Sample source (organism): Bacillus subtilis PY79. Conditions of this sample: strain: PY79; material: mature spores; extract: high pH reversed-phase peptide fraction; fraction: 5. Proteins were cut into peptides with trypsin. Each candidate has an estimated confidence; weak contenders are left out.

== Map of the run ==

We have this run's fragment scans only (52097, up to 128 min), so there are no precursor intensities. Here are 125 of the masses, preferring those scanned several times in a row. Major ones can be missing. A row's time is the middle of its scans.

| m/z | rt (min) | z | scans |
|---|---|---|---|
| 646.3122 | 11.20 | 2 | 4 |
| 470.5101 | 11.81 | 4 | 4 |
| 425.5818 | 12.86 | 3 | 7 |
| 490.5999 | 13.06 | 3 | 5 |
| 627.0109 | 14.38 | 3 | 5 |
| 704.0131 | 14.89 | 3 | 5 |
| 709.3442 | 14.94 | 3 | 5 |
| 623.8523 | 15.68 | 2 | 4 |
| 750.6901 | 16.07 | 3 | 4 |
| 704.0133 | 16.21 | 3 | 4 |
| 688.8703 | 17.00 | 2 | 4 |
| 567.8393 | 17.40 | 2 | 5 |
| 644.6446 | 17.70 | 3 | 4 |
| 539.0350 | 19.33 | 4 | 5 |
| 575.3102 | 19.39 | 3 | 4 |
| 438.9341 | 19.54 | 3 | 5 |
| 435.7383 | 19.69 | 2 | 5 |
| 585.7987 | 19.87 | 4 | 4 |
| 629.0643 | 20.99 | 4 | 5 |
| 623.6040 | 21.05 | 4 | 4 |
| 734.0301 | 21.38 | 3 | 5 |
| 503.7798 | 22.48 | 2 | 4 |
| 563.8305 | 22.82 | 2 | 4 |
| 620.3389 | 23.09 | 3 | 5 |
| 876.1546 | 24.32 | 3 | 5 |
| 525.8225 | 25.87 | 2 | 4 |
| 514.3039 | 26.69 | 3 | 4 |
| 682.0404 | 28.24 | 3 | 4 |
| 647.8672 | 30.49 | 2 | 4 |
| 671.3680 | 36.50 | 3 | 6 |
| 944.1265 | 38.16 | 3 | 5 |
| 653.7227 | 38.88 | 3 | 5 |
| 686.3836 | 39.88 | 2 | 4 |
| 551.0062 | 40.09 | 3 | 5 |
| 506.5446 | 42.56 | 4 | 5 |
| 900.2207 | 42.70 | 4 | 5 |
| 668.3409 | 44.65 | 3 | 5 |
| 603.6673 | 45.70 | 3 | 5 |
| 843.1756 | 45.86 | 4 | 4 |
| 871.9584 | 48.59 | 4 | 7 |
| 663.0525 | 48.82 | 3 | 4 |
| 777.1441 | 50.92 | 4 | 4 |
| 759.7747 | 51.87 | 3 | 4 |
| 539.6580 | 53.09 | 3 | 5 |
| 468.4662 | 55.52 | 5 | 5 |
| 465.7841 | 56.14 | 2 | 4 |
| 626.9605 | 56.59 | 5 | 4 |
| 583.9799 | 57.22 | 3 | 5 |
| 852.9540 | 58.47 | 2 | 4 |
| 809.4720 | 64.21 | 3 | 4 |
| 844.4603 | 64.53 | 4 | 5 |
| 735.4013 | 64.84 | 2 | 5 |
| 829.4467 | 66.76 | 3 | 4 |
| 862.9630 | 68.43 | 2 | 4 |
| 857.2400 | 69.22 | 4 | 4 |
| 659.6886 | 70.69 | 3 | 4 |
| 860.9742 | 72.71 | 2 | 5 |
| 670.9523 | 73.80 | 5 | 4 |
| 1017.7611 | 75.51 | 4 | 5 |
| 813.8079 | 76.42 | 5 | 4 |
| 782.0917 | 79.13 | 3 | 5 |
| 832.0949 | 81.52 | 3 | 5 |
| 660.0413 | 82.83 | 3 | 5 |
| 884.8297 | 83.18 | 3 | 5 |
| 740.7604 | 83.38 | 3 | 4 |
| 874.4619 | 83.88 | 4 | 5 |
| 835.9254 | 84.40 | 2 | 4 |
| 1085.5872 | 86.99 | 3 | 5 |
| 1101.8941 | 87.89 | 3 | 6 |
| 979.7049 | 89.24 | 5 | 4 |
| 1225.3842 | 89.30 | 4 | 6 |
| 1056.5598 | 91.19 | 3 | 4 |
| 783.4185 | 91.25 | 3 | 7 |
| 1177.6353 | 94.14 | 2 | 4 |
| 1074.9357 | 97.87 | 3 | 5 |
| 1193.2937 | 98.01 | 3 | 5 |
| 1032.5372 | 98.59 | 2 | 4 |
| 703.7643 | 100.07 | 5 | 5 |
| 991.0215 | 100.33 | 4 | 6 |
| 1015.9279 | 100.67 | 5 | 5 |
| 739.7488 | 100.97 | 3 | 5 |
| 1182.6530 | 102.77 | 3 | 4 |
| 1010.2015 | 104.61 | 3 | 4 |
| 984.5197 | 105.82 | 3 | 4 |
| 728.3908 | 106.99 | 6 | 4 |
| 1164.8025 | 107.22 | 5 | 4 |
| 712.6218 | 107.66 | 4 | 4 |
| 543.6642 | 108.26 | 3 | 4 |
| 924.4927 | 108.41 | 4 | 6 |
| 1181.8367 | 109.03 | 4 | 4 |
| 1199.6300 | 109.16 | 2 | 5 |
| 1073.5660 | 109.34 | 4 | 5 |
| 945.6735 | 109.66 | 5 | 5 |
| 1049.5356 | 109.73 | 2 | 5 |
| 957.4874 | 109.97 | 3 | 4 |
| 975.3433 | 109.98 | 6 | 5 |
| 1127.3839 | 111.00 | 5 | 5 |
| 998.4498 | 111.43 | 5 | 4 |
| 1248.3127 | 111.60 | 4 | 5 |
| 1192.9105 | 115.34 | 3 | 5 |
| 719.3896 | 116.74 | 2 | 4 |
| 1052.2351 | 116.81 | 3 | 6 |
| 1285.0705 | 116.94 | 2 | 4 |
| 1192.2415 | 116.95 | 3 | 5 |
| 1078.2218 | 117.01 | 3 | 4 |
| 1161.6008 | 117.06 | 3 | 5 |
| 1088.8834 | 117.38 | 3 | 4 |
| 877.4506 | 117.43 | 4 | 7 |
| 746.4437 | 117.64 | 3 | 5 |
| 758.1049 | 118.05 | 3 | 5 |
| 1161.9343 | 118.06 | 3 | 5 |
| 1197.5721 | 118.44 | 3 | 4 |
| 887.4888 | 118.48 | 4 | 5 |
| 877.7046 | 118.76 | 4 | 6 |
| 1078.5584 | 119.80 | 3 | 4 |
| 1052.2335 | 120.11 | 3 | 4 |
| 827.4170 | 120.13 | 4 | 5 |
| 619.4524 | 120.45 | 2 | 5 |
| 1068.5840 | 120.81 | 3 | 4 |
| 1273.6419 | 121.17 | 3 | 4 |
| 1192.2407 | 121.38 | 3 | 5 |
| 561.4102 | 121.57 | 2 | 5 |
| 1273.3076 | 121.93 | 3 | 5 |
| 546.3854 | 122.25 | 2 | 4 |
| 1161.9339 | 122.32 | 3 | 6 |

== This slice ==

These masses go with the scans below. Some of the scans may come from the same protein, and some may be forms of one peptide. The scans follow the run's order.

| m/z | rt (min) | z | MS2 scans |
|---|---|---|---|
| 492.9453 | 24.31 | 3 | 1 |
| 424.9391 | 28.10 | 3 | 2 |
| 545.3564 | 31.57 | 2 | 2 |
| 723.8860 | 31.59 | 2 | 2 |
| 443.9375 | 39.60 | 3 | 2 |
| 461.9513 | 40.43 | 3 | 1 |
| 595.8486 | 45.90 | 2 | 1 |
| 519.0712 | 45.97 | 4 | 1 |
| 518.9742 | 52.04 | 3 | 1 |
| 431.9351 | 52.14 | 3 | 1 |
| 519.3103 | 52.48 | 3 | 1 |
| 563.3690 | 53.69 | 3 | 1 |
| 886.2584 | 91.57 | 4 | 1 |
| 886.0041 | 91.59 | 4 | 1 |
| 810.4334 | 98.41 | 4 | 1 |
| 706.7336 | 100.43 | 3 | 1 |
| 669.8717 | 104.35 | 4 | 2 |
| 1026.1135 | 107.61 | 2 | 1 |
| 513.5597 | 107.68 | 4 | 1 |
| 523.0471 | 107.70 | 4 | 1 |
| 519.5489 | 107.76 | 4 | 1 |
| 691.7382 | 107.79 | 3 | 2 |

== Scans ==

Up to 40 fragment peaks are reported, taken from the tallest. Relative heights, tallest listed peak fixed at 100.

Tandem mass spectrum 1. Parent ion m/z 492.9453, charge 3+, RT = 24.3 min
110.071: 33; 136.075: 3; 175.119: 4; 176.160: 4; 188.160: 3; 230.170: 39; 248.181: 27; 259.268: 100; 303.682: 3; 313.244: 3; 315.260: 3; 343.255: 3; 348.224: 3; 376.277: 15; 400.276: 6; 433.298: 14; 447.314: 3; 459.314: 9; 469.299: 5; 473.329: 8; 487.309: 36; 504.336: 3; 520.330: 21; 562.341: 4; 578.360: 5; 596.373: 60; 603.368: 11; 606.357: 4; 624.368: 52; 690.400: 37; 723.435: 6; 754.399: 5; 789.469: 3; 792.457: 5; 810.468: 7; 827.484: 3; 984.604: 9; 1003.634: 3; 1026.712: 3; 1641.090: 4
Best candidate: [+229.1629]-IGSHVSM[+15.9949]SGK[+229.1629] (very high)
Protein: Probable endonuclease 4 (nfo, P54476)
Ions assigned: 110.07 -> immonium H, 230.17 -> intact tag, 303.68 -> b4-H2O++, 315.26 -> a1+, 343.26 -> b1+, 376.28 -> y1+, 400.28 -> b2+, 433.30 -> y2+, 459.31 -> a3+, 469.30 -> b3-H2O+, 487.31 -> b3+, 520.33 -> y3+, 596.37 -> a4+, 603.37 -> y4-CH4SO+, 606.36 -> b4-H2O+, 624.37 -> b4+, 690.40 -> y5-CH4SO+, 723.44 -> b5+, 754.40 -> y5+, 789.47 -> y6-CH4SO+, 792.46 -> b6-H2O+, 810.47 -> b6+

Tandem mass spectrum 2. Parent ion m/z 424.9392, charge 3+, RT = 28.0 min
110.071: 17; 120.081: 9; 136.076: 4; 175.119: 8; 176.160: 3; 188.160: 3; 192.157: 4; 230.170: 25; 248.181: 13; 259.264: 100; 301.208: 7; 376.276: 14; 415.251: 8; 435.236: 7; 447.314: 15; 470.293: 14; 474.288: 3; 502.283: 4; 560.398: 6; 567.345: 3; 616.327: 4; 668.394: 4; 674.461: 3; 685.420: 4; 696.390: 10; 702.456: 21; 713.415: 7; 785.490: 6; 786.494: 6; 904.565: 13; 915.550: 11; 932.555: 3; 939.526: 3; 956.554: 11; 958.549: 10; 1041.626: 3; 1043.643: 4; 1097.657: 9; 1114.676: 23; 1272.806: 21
Best candidate: [+229.1629]-TRPELAK[+229.1629] (very high)
Protein: Uncharacterized transporter YdgF (ydgF, P96704)
Ions assigned: 230.17 -> intact tag, 376.28 -> y1+, 447.31 -> y2+, 470.29 -> b2-NH3+, 560.40 -> y3+, 567.35 -> b3-NH3+, 685.42 -> a4+, 696.39 -> b4-NH3+, 713.42 -> b4+, 786.49 -> y5+, 1272.81 -> p+

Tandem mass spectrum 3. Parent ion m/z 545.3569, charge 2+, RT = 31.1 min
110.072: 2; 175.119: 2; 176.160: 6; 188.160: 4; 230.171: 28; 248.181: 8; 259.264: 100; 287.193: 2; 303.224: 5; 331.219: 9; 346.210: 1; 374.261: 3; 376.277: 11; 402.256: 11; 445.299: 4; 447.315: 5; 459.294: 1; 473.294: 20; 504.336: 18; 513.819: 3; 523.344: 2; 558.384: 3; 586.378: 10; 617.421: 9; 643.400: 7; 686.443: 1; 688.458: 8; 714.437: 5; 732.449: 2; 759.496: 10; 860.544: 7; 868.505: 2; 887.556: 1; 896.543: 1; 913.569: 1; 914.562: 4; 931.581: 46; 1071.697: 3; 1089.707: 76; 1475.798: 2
Best candidate: [+229.1629]-TAAIGAK[+229.1629] (very high)
Protein: Probable endonuclease 4 (nfo, P54476)
Ions assigned: 230.17 -> intact tag, 303.22 -> a1+, 331.22 -> b1+, 374.26 -> a2+, 376.28 -> y1+, 402.26 -> b2+, 445.30 -> a3+, 447.32 -> y2+, 473.29 -> b3+, 504.34 -> y3+, 558.38 -> a4+, 586.38 -> b4+, 617.42 -> y4+, 643.40 -> b5+, 686.44 -> a6+, 688.46 -> y5+, 714.44 -> b6+, 759.50 -> y6+, 1089.71 -> p+

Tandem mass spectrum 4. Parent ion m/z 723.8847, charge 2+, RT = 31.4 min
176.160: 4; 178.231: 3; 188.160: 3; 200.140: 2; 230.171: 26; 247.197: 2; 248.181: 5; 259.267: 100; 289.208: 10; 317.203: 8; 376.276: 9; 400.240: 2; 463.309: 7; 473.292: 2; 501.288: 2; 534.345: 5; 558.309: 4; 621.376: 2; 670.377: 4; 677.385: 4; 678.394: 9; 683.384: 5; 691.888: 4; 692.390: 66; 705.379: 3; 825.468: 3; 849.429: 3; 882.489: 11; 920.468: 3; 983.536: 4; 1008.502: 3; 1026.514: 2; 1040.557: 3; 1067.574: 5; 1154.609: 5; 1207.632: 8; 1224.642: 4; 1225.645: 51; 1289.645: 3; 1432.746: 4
Best candidate: [+229.1629]-SM[+15.9949]TGFGSASK[+229.1629] (very high)
Protein: Endoribonuclease YloC (yloC, O34441)
Ions assigned: 230.17 -> intact tag, 289.21 -> a1+, 317.20 -> b1+, 376.28 -> y1+, 400.24 -> b2-CH4SO+, 463.31 -> y2+, 501.29 -> b3-CH4SO+, 534.35 -> y3+, 558.31 -> b4-CH4SO+, 621.38 -> y4+, 678.39 -> y5+, 691.89 -> p-CH4SO++, 705.38 -> b5-CH4SO+, 825.47 -> y6+, 849.43 -> b7-CH4SO+, 882.49 -> y7+, 920.47 -> b8-CH4SO+, 983.54 -> y8+

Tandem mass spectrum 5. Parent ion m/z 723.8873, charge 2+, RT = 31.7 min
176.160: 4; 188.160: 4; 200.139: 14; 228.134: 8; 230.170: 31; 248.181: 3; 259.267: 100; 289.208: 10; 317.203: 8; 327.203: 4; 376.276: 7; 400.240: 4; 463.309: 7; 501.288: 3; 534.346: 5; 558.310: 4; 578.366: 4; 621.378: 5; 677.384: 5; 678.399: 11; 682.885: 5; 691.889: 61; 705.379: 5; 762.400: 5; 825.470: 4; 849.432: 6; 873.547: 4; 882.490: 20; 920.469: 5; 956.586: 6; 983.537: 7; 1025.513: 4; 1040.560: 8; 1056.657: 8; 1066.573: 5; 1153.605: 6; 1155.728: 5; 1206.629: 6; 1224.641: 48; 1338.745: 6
Same precursor as scan 4 and at about the same time. The peaks in common include scan 4's y1+, y2+, y3+, y4+, y5+, y6+, y7+ and y8+.
Best candidate: [+229.1629]-SM[+15.9949]TGFGSASK[+229.1629] (very high)
Protein: Endoribonuclease YloC (yloC, O34441)
Ions assigned: 230.17 -> intact tag, 289.21 -> a1+, 317.20 -> b1+, 376.28 -> y1+, 400.24 -> b2-CH4SO+, 463.31 -> y2+, 501.29 -> b3-CH4SO+, 534.35 -> y3+, 558.31 -> b4-CH4SO+, 621.38 -> y4+, 678.40 -> y5+, 691.89 -> p-CH4SO++, 705.38 -> b5-CH4SO+, 762.40 -> b6-CH4SO+, 825.47 -> y6+, 849.43 -> b7-CH4SO+, 882.49 -> y7+, 920.47 -> b8-CH4SO+, 983.54 -> y8+, 1066.57 -> y9-CH4SO+

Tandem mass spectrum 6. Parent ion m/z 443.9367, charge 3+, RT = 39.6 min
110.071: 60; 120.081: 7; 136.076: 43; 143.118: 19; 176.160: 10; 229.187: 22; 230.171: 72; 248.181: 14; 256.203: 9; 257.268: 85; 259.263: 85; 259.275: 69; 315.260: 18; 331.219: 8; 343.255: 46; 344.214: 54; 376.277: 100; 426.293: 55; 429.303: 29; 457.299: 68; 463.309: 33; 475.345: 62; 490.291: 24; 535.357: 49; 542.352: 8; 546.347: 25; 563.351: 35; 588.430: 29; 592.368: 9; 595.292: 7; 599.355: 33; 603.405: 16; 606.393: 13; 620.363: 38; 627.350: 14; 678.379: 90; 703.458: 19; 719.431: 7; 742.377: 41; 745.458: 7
Best candidate: [+229.1629]-LM[+15.9949]HDLVK[+229.1629] (very high)
Protein: L-lysine 2,3-aminomutase (kamA, O34676)
Ions assigned: 110.07 -> immonium H, 230.17 -> intact tag, 315.26 -> a1+, 343.26 -> b1+, 376.28 -> y1+, 426.29 -> b2-CH4SO+, 475.35 -> y2+, 490.29 -> b2+, 563.35 -> b3-CH4SO+, 588.43 -> y3+, 599.36 -> a3+, 627.35 -> b3+, 678.38 -> b4-CH4SO+, 703.46 -> y4+, 742.38 -> b4+

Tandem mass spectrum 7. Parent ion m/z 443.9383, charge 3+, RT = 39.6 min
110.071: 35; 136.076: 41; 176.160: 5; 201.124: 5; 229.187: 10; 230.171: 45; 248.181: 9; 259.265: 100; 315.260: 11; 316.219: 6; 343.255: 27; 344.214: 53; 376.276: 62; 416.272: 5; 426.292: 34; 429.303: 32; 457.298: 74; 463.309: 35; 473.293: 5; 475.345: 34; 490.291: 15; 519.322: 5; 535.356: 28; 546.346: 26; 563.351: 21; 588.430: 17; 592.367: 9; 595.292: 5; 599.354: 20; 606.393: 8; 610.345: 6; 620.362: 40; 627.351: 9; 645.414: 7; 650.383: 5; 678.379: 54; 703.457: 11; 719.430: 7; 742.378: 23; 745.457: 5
Same precursor as scan 6 and at about the same time. Shared peaks include scan 6's b1+, b2+, b3+, b4+, y1+, y2+, y3+ and y4+.
Best candidate: [+229.1629]-LM[+15.9949]HDLVK[+229.1629] (very high)
Protein: L-lysine 2,3-aminomutase (kamA, O34676)
Ions assigned: 110.07 -> immonium H, 230.17 -> intact tag, 315.26 -> a1+, 343.26 -> b1+, 376.28 -> y1+, 426.29 -> b2-CH4SO+, 475.35 -> y2+, 490.29 -> b2+, 563.35 -> b3-CH4SO+, 588.43 -> y3+, 599.35 -> a3+, 627.35 -> b3+, 678.38 -> b4-CH4SO+, 703.46 -> y4+, 742.38 -> b4+

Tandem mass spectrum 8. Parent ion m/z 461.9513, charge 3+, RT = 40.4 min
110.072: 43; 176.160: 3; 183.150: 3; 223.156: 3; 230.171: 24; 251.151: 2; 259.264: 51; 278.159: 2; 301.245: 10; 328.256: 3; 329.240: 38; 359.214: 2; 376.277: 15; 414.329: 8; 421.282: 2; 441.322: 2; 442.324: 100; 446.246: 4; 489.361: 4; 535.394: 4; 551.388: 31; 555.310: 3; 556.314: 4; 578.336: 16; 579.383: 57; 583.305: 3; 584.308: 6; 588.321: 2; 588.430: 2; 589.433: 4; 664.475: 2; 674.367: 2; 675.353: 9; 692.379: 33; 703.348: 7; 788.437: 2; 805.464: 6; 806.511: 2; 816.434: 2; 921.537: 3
Best candidate: [+229.1629]-VLHINDSK[+229.1629] (very high)
Protein: Probable endonuclease 4 (nfo, P54476)
Ions assigned: 110.07 -> immonium H, 223.16 -> y2-H2O++, 230.17 -> intact tag, 251.15 -> LH internal, 301.25 -> a1+, 329.24 -> b1+, 376.28 -> y1+, 414.33 -> a2+, 442.32 -> b2+, 551.39 -> a3+, 578.34 -> y3+, 579.38 -> b3+, 674.37 -> y4-H2O+, 675.35 -> y4-NH3+, 692.38 -> y4+, 788.44 -> y5-NH3+, 805.46 -> y5+, 806.51 -> b5+, 921.54 -> b6+

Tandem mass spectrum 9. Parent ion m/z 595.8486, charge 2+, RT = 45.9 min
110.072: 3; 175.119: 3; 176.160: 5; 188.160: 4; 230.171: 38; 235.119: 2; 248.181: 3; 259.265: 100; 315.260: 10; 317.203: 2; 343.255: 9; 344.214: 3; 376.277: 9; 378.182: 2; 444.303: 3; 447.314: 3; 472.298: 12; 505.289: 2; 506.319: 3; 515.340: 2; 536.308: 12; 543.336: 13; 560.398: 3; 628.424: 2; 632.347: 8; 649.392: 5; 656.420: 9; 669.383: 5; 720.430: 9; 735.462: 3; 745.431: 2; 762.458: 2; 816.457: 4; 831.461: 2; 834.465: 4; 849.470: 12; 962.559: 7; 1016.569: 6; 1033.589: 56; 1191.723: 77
Best candidate: [+229.1629]-LYYPHIR (high)
Protein: FMN reductase [NAD(P)H] (nfrA2, P94424)
Ions assigned: 110.07 -> immonium H, 175.12 -> y1+, 230.17 -> intact tag, 315.26 -> a1+, 343.26 -> b1+, 505.29 -> y4-NH3+, 506.32 -> b2+, 669.38 -> b3+

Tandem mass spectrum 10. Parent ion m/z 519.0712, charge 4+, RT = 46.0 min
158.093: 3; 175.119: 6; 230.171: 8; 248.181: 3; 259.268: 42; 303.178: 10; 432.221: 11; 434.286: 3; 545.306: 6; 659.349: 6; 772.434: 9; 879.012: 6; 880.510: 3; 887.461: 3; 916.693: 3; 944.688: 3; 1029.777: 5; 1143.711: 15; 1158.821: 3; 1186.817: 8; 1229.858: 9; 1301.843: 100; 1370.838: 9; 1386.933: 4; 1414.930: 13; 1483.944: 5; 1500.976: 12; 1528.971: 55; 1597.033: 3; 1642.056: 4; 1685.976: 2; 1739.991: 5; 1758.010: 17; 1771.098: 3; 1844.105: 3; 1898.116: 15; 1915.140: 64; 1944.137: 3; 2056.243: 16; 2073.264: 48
Best candidate: [+229.1629]-K[+229.1629]K[+229.1629]IEDLNIEAGR (very high)
Protein: Probable endonuclease 4 (nfo, P54476)
Ions assigned: 158.09 -> y1-NH3+, 175.12 -> y1+, 230.17 -> intact tag, 303.18 -> y3+, 432.22 -> y4+, 545.31 -> y5+, 659.35 -> y6+, 772.43 -> y7+, 887.46 -> y8+, 916.69 -> a2+, 944.69 -> b2+, 1029.78 -> a3+, 1158.82 -> a4+, 1186.82 -> b4+, 1301.84 -> b5+, 1386.93 -> a6+, 1414.93 -> b6+, 1500.98 -> a7+, 1528.97 -> b7+, 1642.06 -> b8+, 1771.10 -> b9+, 2073.26 -> p+

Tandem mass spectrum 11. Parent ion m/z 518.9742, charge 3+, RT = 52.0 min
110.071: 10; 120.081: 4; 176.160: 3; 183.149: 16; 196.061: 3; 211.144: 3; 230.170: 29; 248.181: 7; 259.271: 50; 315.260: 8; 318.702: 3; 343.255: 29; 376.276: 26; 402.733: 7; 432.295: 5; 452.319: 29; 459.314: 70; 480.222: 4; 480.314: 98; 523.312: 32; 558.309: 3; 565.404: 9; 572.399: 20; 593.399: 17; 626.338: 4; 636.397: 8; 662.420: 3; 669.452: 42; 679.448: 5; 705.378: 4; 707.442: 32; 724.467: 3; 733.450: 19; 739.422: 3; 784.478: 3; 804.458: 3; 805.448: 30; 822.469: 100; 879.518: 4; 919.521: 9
Best candidate: [+229.1629]-LHINDPIM[+15.9949]K[+229.1629] (very high)
Protein: Cyclic di-AMP receptor B (darB, O31698)
Ions assigned: 110.07 -> immonium H, 183.15 -> PI-CO internal, 211.14 -> PI internal, 230.17 -> intact tag, 315.26 -> a1+, 318.70 -> y3++, 343.26 -> b1+, 376.28 -> y1+, 402.73 -> b5-H2O++, 452.32 -> a2+, 459.31 -> y2-CH4SO+, 480.22 -> HIND internal, 480.31 -> b2+, 523.31 -> y2+, 565.40 -> a3+, 572.40 -> y3-CH4SO+, 593.40 -> b3+, 636.40 -> y3+, 669.45 -> y4-CH4SO+, 679.45 -> a4+, 707.44 -> b4+, 733.45 -> y4+, 784.48 -> y5-CH4SO+, 804.46 -> b5-H2O+, 805.45 -> b5-NH3+, 822.47 -> b5+, 919.52 -> b6+

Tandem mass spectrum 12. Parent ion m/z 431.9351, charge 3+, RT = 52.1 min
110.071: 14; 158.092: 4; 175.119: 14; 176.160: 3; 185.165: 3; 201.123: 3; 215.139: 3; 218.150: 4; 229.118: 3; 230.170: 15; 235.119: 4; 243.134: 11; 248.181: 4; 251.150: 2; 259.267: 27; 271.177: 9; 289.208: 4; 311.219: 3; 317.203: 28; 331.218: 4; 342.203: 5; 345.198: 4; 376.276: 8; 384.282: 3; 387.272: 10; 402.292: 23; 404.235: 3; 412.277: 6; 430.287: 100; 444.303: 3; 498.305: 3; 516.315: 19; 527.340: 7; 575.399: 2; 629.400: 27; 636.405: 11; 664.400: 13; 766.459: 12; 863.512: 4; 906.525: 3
Best candidate: [+229.1629]-SIPHLEVIR as its M+1 isotope (very high)
Protein: L-lysine 2,3-aminomutase (kamA, O34676)
Ions assigned: 110.07 -> immonium H, 158.09 -> y1-NH3+, 175.12 -> y1+, 201.12 -> EV-CO internal, 215.14 -> LE-CO internal, 229.12 -> EV internal, 230.17 -> intact tag, 235.12 -> PH internal, 243.13 -> LE internal, 251.15 -> HL internal, 271.18 -> y2-NH3+, 289.21 -> a1+, 317.20 -> b1+, 342.20 -> LEV internal, 387.27 -> y3+, 402.29 -> a2+, 412.28 -> b2-H2O+, 430.29 -> b2+, 498.31 -> y4-H2O+, 516.32 -> y4+, 527.34 -> b3+, 629.40 -> y5+, 636.41 -> a4+, 664.40 -> b4+, 766.46 -> y6+, 863.51 -> y7+, 906.53 -> b6+

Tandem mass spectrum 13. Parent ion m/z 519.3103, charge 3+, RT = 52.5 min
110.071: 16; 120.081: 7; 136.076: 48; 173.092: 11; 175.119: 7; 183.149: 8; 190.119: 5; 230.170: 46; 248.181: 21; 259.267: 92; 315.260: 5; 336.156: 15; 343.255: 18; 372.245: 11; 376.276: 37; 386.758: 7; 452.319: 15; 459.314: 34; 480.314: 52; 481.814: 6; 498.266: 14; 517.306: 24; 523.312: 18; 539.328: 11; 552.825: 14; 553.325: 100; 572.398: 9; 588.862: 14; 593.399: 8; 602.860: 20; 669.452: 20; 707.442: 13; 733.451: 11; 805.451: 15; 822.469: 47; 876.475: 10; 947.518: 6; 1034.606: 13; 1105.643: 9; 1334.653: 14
Best candidate: [+229.1629]-LHINDPIM[+15.9949]K[+229.1629] as its M+1 isotope (very high)
Protein: Cyclic di-AMP receptor B (darB, O31698)
Ions assigned: 110.07 -> immonium H, 230.17 -> intact tag, 315.26 -> a1+, 343.26 -> b1+, 376.28 -> y1+, 452.32 -> a2+, 459.31 -> y2-CH4SO+, 480.31 -> b2+, 523.31 -> y2+, 572.40 -> y3-CH4SO+, 593.40 -> b3+, 669.45 -> y4-CH4SO+, 707.44 -> b4+, 733.45 -> y4+, 822.47 -> b5+

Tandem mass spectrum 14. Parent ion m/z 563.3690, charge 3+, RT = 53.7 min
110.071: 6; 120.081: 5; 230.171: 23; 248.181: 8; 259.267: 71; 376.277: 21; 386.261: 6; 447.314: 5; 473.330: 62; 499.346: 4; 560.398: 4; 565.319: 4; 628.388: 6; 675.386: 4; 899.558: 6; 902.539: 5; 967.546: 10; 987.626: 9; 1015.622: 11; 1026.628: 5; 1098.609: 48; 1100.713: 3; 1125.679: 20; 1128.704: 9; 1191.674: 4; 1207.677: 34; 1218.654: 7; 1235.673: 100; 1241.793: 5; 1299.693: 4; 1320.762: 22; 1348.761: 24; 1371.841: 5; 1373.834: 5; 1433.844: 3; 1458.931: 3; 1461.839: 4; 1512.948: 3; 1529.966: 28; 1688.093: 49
Best candidate: [+229.1629]-EK[+229.1629]EGLLLAK[+229.1629] (high)
Protein: Endoribonuclease YloC (yloC, O34441)
Ions assigned: 230.17 -> intact tag, 376.28 -> y1+, 447.31 -> y2+, 560.40 -> y3+, 902.54 -> b4+, 987.63 -> a5+, 1015.62 -> b5+, 1100.71 -> a6+, 1128.70 -> b6+, 1241.79 -> b7+, 1688.09 -> p+

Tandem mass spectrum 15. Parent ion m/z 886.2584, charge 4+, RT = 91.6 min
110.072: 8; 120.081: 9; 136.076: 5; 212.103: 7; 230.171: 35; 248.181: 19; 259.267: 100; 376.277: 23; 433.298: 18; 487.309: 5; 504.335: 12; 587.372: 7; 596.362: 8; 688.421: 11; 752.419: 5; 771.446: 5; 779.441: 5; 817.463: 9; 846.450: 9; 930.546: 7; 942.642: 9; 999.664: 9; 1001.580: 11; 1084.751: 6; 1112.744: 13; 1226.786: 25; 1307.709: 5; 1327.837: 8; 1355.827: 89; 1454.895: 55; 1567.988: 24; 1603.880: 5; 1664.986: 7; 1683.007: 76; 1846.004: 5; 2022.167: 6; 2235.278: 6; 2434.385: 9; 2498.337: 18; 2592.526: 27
Best candidate: [+229.1629]-K[+229.1629]IIEGLNEVIDPNQNVQIALETM[+15.9949]AGK[+229.1629] as its M+1 isotope (high) / [+229.1629]-K[+229.1629]IIEGLNEVIDPNQNVQ[+0.9840]IALETM[+15.9949]AGK[+229.1629] (very low)
A deamidated peptide is hard to tell from a heavier isotope of the unmodified one.
Protein: Probable endonuclease 4 (nfo, P54476)
Ions assigned under the best match: 212.10 -> PN internal, 230.17 -> intact tag, 376.28 -> y1+, 433.30 -> y2+, 487.31 -> y3-NH3+, 504.34 -> y3+, 587.37 -> y4-CH4SO+, 688.42 -> y5-CH4SO+, 752.42 -> y5+, 817.46 -> y6-CH4SO+, 930.55 -> y7-CH4SO+, 942.64 -> b4+, 999.66 -> b5+, 1001.58 -> y8-CH4SO+, 1084.75 -> a6+, 1112.74 -> b6+, 1226.79 -> b7+, 1327.84 -> a8+, 1355.83 -> b8+, 1454.90 -> b9+, 1567.99 -> b10+, 1664.99 -> b11-H2O+, 1683.01 -> b11+, 2022.17 -> b14+, 2235.28 -> b16+

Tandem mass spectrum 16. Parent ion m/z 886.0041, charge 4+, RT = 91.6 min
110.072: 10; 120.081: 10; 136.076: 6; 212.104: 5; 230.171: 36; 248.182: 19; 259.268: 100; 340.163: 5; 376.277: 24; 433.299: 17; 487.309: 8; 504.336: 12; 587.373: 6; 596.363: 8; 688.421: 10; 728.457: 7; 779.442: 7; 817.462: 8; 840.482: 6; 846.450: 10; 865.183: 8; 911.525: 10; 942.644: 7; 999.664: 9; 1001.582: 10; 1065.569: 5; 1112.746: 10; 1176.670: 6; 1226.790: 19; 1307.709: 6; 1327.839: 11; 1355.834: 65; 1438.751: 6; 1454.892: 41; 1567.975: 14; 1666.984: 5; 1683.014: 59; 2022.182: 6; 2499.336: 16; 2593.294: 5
Best candidate: [+229.1629]-K[+229.1629]IIEGLNEVIDPNQNVQIALETM[+15.9949]AGK[+229.1629] (very high)
Protein: Probable endonuclease 4 (nfo, P54476)
Ions assigned: 212.10 -> PN internal, 230.17 -> intact tag, 340.16 -> PNQ internal, 376.28 -> y1+, 433.30 -> y2+, 487.31 -> y3-NH3+, 504.34 -> y3+, 587.37 -> y4-CH4SO+, 688.42 -> y5-CH4SO+, 817.46 -> y6-CH4SO+, 942.64 -> b4+, 999.66 -> b5+, 1001.58 -> y8-CH4SO+, 1112.75 -> b6+, 1226.79 -> b7+, 1327.84 -> a8+, 1355.83 -> b8+, 1454.89 -> b9+, 1567.98 -> b10+, 1683.01 -> b11+, 2022.18 -> b14+

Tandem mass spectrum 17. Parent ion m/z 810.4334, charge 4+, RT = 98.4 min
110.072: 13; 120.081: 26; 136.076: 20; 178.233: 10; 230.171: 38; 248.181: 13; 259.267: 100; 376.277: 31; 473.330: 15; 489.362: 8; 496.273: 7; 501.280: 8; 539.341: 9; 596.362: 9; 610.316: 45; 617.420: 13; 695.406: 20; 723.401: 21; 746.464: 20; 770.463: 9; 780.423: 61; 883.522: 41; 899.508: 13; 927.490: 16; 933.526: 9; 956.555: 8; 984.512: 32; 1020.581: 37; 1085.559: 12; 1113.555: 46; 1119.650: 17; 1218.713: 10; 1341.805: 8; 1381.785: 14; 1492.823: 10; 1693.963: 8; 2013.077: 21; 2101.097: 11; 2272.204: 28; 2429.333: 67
Best candidate: [+229.1629]-HENIGFGEIGFDALQYVVHHEQLK[+229.1629] (very high)
Protein: Probable endonuclease 4 (nfo, P54476)
Ions assigned: 110.07 -> immonium H, 120.08 -> immonium F, 136.08 -> immonium Y, 230.17 -> intact tag, 376.28 -> y1+, 489.36 -> y2+, 496.27 -> b2+, 610.32 -> b3+, 617.42 -> y3+, 695.41 -> a4+, 723.40 -> b4+, 746.46 -> y4+, 780.42 -> b5+, 883.52 -> y5+, 927.49 -> b6+, 984.51 -> b7+, 1020.58 -> y6+, 1085.56 -> a8+, 1113.56 -> b8+, 1119.65 -> y7+, 1218.71 -> y8+, 1381.79 -> y9+, 1492.82 -> y10-NH3+, 1693.96 -> y12+, 2013.08 -> y15+

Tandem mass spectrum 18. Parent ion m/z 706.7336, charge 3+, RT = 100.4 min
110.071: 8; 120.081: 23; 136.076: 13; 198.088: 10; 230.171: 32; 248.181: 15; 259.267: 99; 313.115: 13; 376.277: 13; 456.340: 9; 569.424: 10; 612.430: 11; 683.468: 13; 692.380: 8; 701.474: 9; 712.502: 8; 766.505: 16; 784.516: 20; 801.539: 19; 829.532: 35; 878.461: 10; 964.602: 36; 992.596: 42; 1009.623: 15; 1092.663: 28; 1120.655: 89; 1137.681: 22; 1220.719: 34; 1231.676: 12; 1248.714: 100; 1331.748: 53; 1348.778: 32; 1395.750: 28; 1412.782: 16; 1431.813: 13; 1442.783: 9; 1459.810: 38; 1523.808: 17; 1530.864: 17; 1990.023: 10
Best candidate: [+229.1629]-LLLNTVEEVWK[+229.1629]DGGS (high)
Protein: Uncharacterized protein YcgL (ycgL, P94389)
Ions assigned: 230.17 -> intact tag, 456.34 -> b2+, 569.42 -> b3+, 683.47 -> b4+, 692.38 -> y5+, 766.51 -> b5-H2O+, 784.52 -> b5+, 878.46 -> y6+

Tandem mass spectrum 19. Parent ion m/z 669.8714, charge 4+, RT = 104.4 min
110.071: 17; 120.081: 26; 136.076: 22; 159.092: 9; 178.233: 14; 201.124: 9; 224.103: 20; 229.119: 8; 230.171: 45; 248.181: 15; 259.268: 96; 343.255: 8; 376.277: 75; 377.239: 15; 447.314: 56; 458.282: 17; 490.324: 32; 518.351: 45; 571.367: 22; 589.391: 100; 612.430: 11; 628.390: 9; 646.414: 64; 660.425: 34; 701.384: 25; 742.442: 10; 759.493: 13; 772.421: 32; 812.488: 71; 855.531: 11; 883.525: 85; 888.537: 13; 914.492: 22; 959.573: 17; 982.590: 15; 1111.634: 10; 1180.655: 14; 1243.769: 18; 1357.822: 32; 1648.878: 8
Best candidate: unidentified

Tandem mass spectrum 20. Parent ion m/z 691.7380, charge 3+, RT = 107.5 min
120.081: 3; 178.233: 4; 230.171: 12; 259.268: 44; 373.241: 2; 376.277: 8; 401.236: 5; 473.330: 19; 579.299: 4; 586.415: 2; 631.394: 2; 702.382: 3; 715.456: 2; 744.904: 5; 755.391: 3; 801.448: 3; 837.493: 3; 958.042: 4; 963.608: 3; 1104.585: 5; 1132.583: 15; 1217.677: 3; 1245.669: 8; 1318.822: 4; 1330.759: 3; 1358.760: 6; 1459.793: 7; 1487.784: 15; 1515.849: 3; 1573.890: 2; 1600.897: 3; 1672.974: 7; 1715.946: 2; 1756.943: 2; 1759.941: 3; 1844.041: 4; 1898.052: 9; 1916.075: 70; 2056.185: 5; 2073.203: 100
Best candidate: [+229.1629]-GNPQELIELLELPK[+229.1629], carrying a sodium ion in place of a proton (+21.982 Da) at an undetermined site (high)
Protein: FMN reductase [NAD(P)H] (nfrA2, P94424)
Ions assigned: 230.17 -> intact tag, 373.24 -> a2+, 376.28 -> y1+, 401.24 -> b2+, 473.33 -> y2+, 586.42 -> y3+, 715.46 -> y4+, 755.39 -> b5+, 1104.59 -> a8+, 1132.58 -> b8+, 1217.68 -> a9+, 1245.67 -> b9+, 1318.82 -> y9+, 1330.76 -> a10+, 1358.76 -> b10+, 1459.79 -> a11+, 1487.78 -> b11+, 1672.97 -> y12+, 2073.20 -> p+

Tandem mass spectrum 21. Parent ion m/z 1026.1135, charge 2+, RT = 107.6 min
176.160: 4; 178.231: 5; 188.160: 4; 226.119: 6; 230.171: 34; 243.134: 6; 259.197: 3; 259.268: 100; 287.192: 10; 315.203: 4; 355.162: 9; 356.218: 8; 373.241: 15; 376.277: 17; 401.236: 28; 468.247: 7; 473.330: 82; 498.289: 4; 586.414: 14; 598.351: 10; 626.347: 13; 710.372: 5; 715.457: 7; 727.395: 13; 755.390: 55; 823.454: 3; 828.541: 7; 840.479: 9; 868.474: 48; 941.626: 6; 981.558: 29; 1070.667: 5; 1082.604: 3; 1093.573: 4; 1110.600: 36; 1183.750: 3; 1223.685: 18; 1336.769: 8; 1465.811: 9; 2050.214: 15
Compared with scan 20, this peptide measures about 21.98 Da lighter. Shared peaks include that scan's b2+, b5+, y1+, y2+, y3+ and y4+. Shifted by that mass: scan 20's b8+ to 1110.60, b9+ to 1223.69, b10+ to 1336.77, b11+ to 1465.81.
Best candidate: [+229.1629]-GNPQELIELLELPK[+229.1629] (very high)
Protein: FMN reductase [NAD(P)H] (nfrA2, P94424)
Ions assigned: 226.12 -> PQ internal, 230.17 -> intact tag, 243.13 -> EL internal, 259.20 -> a1+, 287.19 -> b1+, 355.16 -> PQE internal, 356.22 -> ELI internal, 373.24 -> a2+, 376.28 -> y1+, 401.24 -> b2+, 468.25 -> PQEL internal, 473.33 -> y2+, 498.29 -> b3+, 586.41 -> y3+, 598.35 -> a4+, 626.35 -> b4+, 710.37 -> PQELIE internal, 715.46 -> y4+, 727.40 -> a5+, 755.39 -> b5+, 828.54 -> y5+, 840.48 -> a6+, 868.47 -> b6+, 941.63 -> y6+, 981.56 -> b7+, 1070.67 -> y7+, 1082.60 -> a8+, 1093.57 -> b8-NH3+, 1110.60 -> b8+, 1183.75 -> y8+, 1223.69 -> b9+, 1336.77 -> b10+, 1465.81 -> b11+

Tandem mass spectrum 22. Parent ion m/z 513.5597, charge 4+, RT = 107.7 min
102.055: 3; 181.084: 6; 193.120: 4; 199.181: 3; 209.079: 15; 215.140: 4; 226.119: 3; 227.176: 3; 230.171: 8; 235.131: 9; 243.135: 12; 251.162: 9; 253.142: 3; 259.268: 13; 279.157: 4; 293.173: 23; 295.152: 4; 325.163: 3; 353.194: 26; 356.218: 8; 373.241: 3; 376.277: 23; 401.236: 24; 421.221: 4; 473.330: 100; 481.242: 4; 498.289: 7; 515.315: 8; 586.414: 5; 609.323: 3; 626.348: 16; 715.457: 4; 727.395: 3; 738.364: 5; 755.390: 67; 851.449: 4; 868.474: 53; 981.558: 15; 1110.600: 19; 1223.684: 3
Same neutral mass as scan 21, in a different charge state and at about the same time. Recurring here: that scan's b6+, b7+, b8+, b9+, y1+, y2+, y3+ and y4+.
Best candidate: [+229.1629]-GNPQELIELLELPK[+229.1629] (very high)
Protein: FMN reductase [NAD(P)H] (nfrA2, P94424)
Ions assigned: 102.06 -> immonium E, 199.18 -> LI-CO internal, 215.14 -> EL-CO internal, 226.12 -> PQ internal, 227.18 -> LI internal, 230.17 -> intact tag, 243.14 -> EL internal, 356.22 -> ELI internal, 373.24 -> a2+, 376.28 -> y1+, 401.24 -> b2+, 473.33 -> y2+, 498.29 -> b3+, 586.41 -> y3+, 609.32 -> b4-NH3+, 626.35 -> b4+, 715.46 -> y4+, 727.40 -> a5+, 738.36 -> b5-NH3+, 755.39 -> b5+, 851.45 -> b6-NH3+, 868.47 -> b6+, 981.56 -> b7+, 1110.60 -> b8+, 1223.68 -> b9+

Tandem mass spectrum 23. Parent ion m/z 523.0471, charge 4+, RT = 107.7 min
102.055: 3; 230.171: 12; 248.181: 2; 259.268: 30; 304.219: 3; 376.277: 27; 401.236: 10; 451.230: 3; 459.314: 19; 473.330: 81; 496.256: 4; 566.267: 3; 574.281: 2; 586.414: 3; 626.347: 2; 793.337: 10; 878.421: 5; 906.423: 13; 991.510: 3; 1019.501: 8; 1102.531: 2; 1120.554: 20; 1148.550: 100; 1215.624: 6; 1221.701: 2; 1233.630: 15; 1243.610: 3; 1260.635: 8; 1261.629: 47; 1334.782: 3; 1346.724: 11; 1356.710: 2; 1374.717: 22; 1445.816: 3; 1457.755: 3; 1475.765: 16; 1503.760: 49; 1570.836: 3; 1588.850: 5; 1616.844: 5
Against scan 21, the neutral mass is about 37.95 Da heavier. The peaks in common include scan 21's b2+, b4+, y1+, y2+ and y3+. Moved by the same mass: scan 21's b8+ to 1148.55, b9+ to 1261.63, b10+ to 1374.72, b11+ to 1503.76, y8+ to 1221.70.
Best candidate: [+229.1629]-GNPQELIELLELPK[+229.1629] with a calcium ion in place of two protons (+37.947 Da); the site is not settled (high)
Protein: FMN reductase [NAD(P)H] (nfrA2, P94424)
Ions assigned: 102.06 -> immonium E, 230.17 -> intact tag, 376.28 -> y1+, 401.24 -> b2+, 473.33 -> y2+, 586.41 -> y3+, 626.35 -> b4+, 1120.55 -> a8+, 1148.55 -> b8+, 1221.70 -> y8+, 1233.63 -> a9+, 1261.63 -> b9+, 1334.78 -> y9+, 1346.72 -> a10+, 1356.71 -> b10-H2O+, 1374.72 -> b10+, 1445.82 -> y10-H2O+, 1475.77 -> a11+, 1503.76 -> b11+, 1588.85 -> a12+, 1616.84 -> b12+

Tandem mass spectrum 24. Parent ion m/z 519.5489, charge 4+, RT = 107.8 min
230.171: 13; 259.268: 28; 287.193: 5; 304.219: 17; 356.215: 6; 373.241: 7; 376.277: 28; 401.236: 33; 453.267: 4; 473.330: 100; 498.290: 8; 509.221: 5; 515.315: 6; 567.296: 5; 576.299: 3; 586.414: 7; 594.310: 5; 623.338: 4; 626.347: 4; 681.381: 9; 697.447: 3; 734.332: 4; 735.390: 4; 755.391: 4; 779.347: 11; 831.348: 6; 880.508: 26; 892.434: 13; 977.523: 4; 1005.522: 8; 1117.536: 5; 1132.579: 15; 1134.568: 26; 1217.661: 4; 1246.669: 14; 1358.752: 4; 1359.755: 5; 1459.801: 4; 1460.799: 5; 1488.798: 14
Against scan 21, this peptide measures about 23.95 Da heavier. Recurring here: scan 21's b1+, b2+, b3+, b4+, y1+, y2+ and y3+. Moved by the same mass: scan 21's b5+ to 779.35, b6+ to 892.43, b7+ to 1005.52, b8+ to 1134.57.
Best candidate: [+229.1629]-GNPQELIELLELPK[+229.1629], carrying an aluminium ion in place of three protons (+23.958 Da) at an undetermined site (high)
Protein: FMN reductase [NAD(P)H] (nfrA2, P94424)
Ions assigned: 230.17 -> intact tag, 287.19 -> b1+, 373.24 -> a2+, 376.28 -> y1+, 401.24 -> b2+, 473.33 -> y2+, 498.29 -> b3+, 509.22 -> E[+23.9581]LIE internal, 586.41 -> y3+, 626.35 -> b4+, 697.45 -> y4-H2O+, 734.33 -> PQE[+23.9581]LIE internal, 779.35 -> b5+, 892.43 -> b6+, 977.52 -> a7+, 1005.52 -> b7+, 1117.54 -> b8-NH3+, 1134.57 -> b8+

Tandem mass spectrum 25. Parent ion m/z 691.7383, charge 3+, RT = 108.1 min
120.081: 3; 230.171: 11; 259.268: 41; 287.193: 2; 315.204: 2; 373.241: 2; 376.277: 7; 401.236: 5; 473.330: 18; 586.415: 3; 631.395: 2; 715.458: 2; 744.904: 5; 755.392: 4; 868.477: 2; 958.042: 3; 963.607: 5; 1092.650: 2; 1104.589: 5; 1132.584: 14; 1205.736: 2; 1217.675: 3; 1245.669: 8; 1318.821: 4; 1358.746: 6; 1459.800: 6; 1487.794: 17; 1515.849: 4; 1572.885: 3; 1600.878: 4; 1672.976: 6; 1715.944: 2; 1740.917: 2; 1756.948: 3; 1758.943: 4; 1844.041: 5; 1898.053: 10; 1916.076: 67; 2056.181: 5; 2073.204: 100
The same precursor as scan 20. Shared peaks include that scan's b10+, b11+, y1+, y2+, y3+, y4+, y9+ and y12+.
Best candidate: [+229.1629]-GNPQELIELLELPK[+229.1629] plus a sodium ion in place of a proton (+21.982 Da), site not determined (high)
Protein: FMN reductase [NAD(P)H] (nfrA2, P94424)
Ions assigned: 230.17 -> intact tag, 287.19 -> b1+, 373.24 -> a2+, 376.28 -> y1+, 401.24 -> b2+, 473.33 -> y2+, 586.42 -> y3+, 715.46 -> y4+, 755.39 -> b5+, 868.48 -> b6+, 1092.65 -> y7+, 1104.59 -> a8+, 1132.58 -> b8+, 1205.74 -> y8+, 1217.68 -> a9+, 1245.67 -> b9+, 1318.82 -> y9+, 1358.75 -> b10+, 1459.80 -> a11+, 1487.79 -> b11+, 1572.89 -> a12+, 1600.88 -> b12+, 1672.98 -> y12+, 2073.20 -> p+

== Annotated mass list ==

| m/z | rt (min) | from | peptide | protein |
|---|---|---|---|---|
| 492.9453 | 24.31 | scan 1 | [+229.1629]-IGSHVSM[+15.9949]SGK[+229.1629] | nfo |
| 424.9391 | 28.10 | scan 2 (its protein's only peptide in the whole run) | [+229.1629]-TRPELAK[+229.1629] | ydgF (rests on one peptide) |
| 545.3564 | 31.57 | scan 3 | [+229.1629]-TAAIGAK[+229.1629] | nfo |
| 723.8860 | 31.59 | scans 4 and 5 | [+229.1629]-SM[+15.9949]TGFGSASK[+229.1629] | yloC |
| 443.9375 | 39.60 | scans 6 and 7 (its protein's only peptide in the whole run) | [+229.1629]-LM[+15.9949]HDLVK[+229.1629] | kamA (rests on one peptide) |
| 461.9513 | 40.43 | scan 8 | [+229.1629]-VLHINDSK[+229.1629] | nfo |
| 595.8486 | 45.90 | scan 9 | [+229.1629]-LYYPHIR | nfrA2 |
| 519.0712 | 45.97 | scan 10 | [+229.1629]-K[+229.1629]K[+229.1629]IEDLNIEAGR | nfo |
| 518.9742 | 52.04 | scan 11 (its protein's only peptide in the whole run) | [+229.1629]-LHINDPIM[+15.9949]K[+229.1629] | darB (rests on one peptide) |
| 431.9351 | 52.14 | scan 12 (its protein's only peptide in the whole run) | [+229.1629]-SIPHLEVIR as its M+1 isotope | kamA (rests on one peptide) |
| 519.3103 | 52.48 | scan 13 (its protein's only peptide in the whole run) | [+229.1629]-LHINDPIM[+15.9949]K[+229.1629] as its M+1 isotope | darB (rests on one peptide) |
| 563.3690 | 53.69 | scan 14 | [+229.1629]-EK[+229.1629]EGLLLAK[+229.1629] | yloC |
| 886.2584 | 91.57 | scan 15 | [+229.1629]-K[+229.1629]IIEGLNEVIDPNQNVQIALETM[+15.9949]AGK[+229.1629] as its M+1 isotope | nfo |
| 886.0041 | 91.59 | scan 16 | [+229.1629]-K[+229.1629]IIEGLNEVIDPNQNVQIALETM[+15.9949]AGK[+229.1629] | nfo |
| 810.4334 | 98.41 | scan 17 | [+229.1629]-HENIGFGEIGFDALQYVVHHEQLK[+229.1629] | nfo |
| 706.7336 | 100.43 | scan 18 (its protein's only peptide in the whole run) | [+229.1629]-LLLNTVEEVWK[+229.1629]DGGS | ycgL (rests on one peptide) |
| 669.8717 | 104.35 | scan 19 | unassigned | - |
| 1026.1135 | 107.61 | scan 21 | [+229.1629]-GNPQELIELLELPK[+229.1629] | nfrA2 |
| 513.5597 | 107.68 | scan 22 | [+229.1629]-GNPQELIELLELPK[+229.1629] | nfrA2 |
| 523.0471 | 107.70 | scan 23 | [+229.1629]-GNPQELIELLELPK[+229.1629] with a calcium ion in place of two protons (+37.947 Da); the site is not settled | nfrA2 |
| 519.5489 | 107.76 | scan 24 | [+229.1629]-GNPQELIELLELPK[+229.1629] with an aluminium ion in place of three protons (+23.958 Da); the site is not settled | nfrA2 |
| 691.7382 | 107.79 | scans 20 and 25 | [+229.1629]-GNPQELIELLELPK[+229.1629] and a sodium ion in place of a proton (+21.982 Da), position not fixed by the fragments | nfrA2 |

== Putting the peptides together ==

- Scans 1, 3, 8, 10, 15, 16 and 17: 6 peptides of Probable endonuclease 4 (nfo, P54476). These scans cover residues 4-13, 44-55, 99-105, 125-150, 212-219 and 229-252 of its 297 residues.
- Scans 4, 5 and 14: 2 peptides of Endoribonuclease YloC (yloC, O34441). These scans cover residues 4-13 and 149-157 of its 291 residues.
- Scans 6, 7 and 12: 2 peptides of L-lysine 2,3-aminomutase (kamA, O34676). These scans cover residues 199-207 and 284-290 of its 471 residues.
- Scans 9, 20, 21, 22, 23, 24 and 25: 2 peptides of FMN reductase [NAD(P)H] (nfrA2, P94424). These scans cover residues 140-153 and 231-237 of its 249 residues.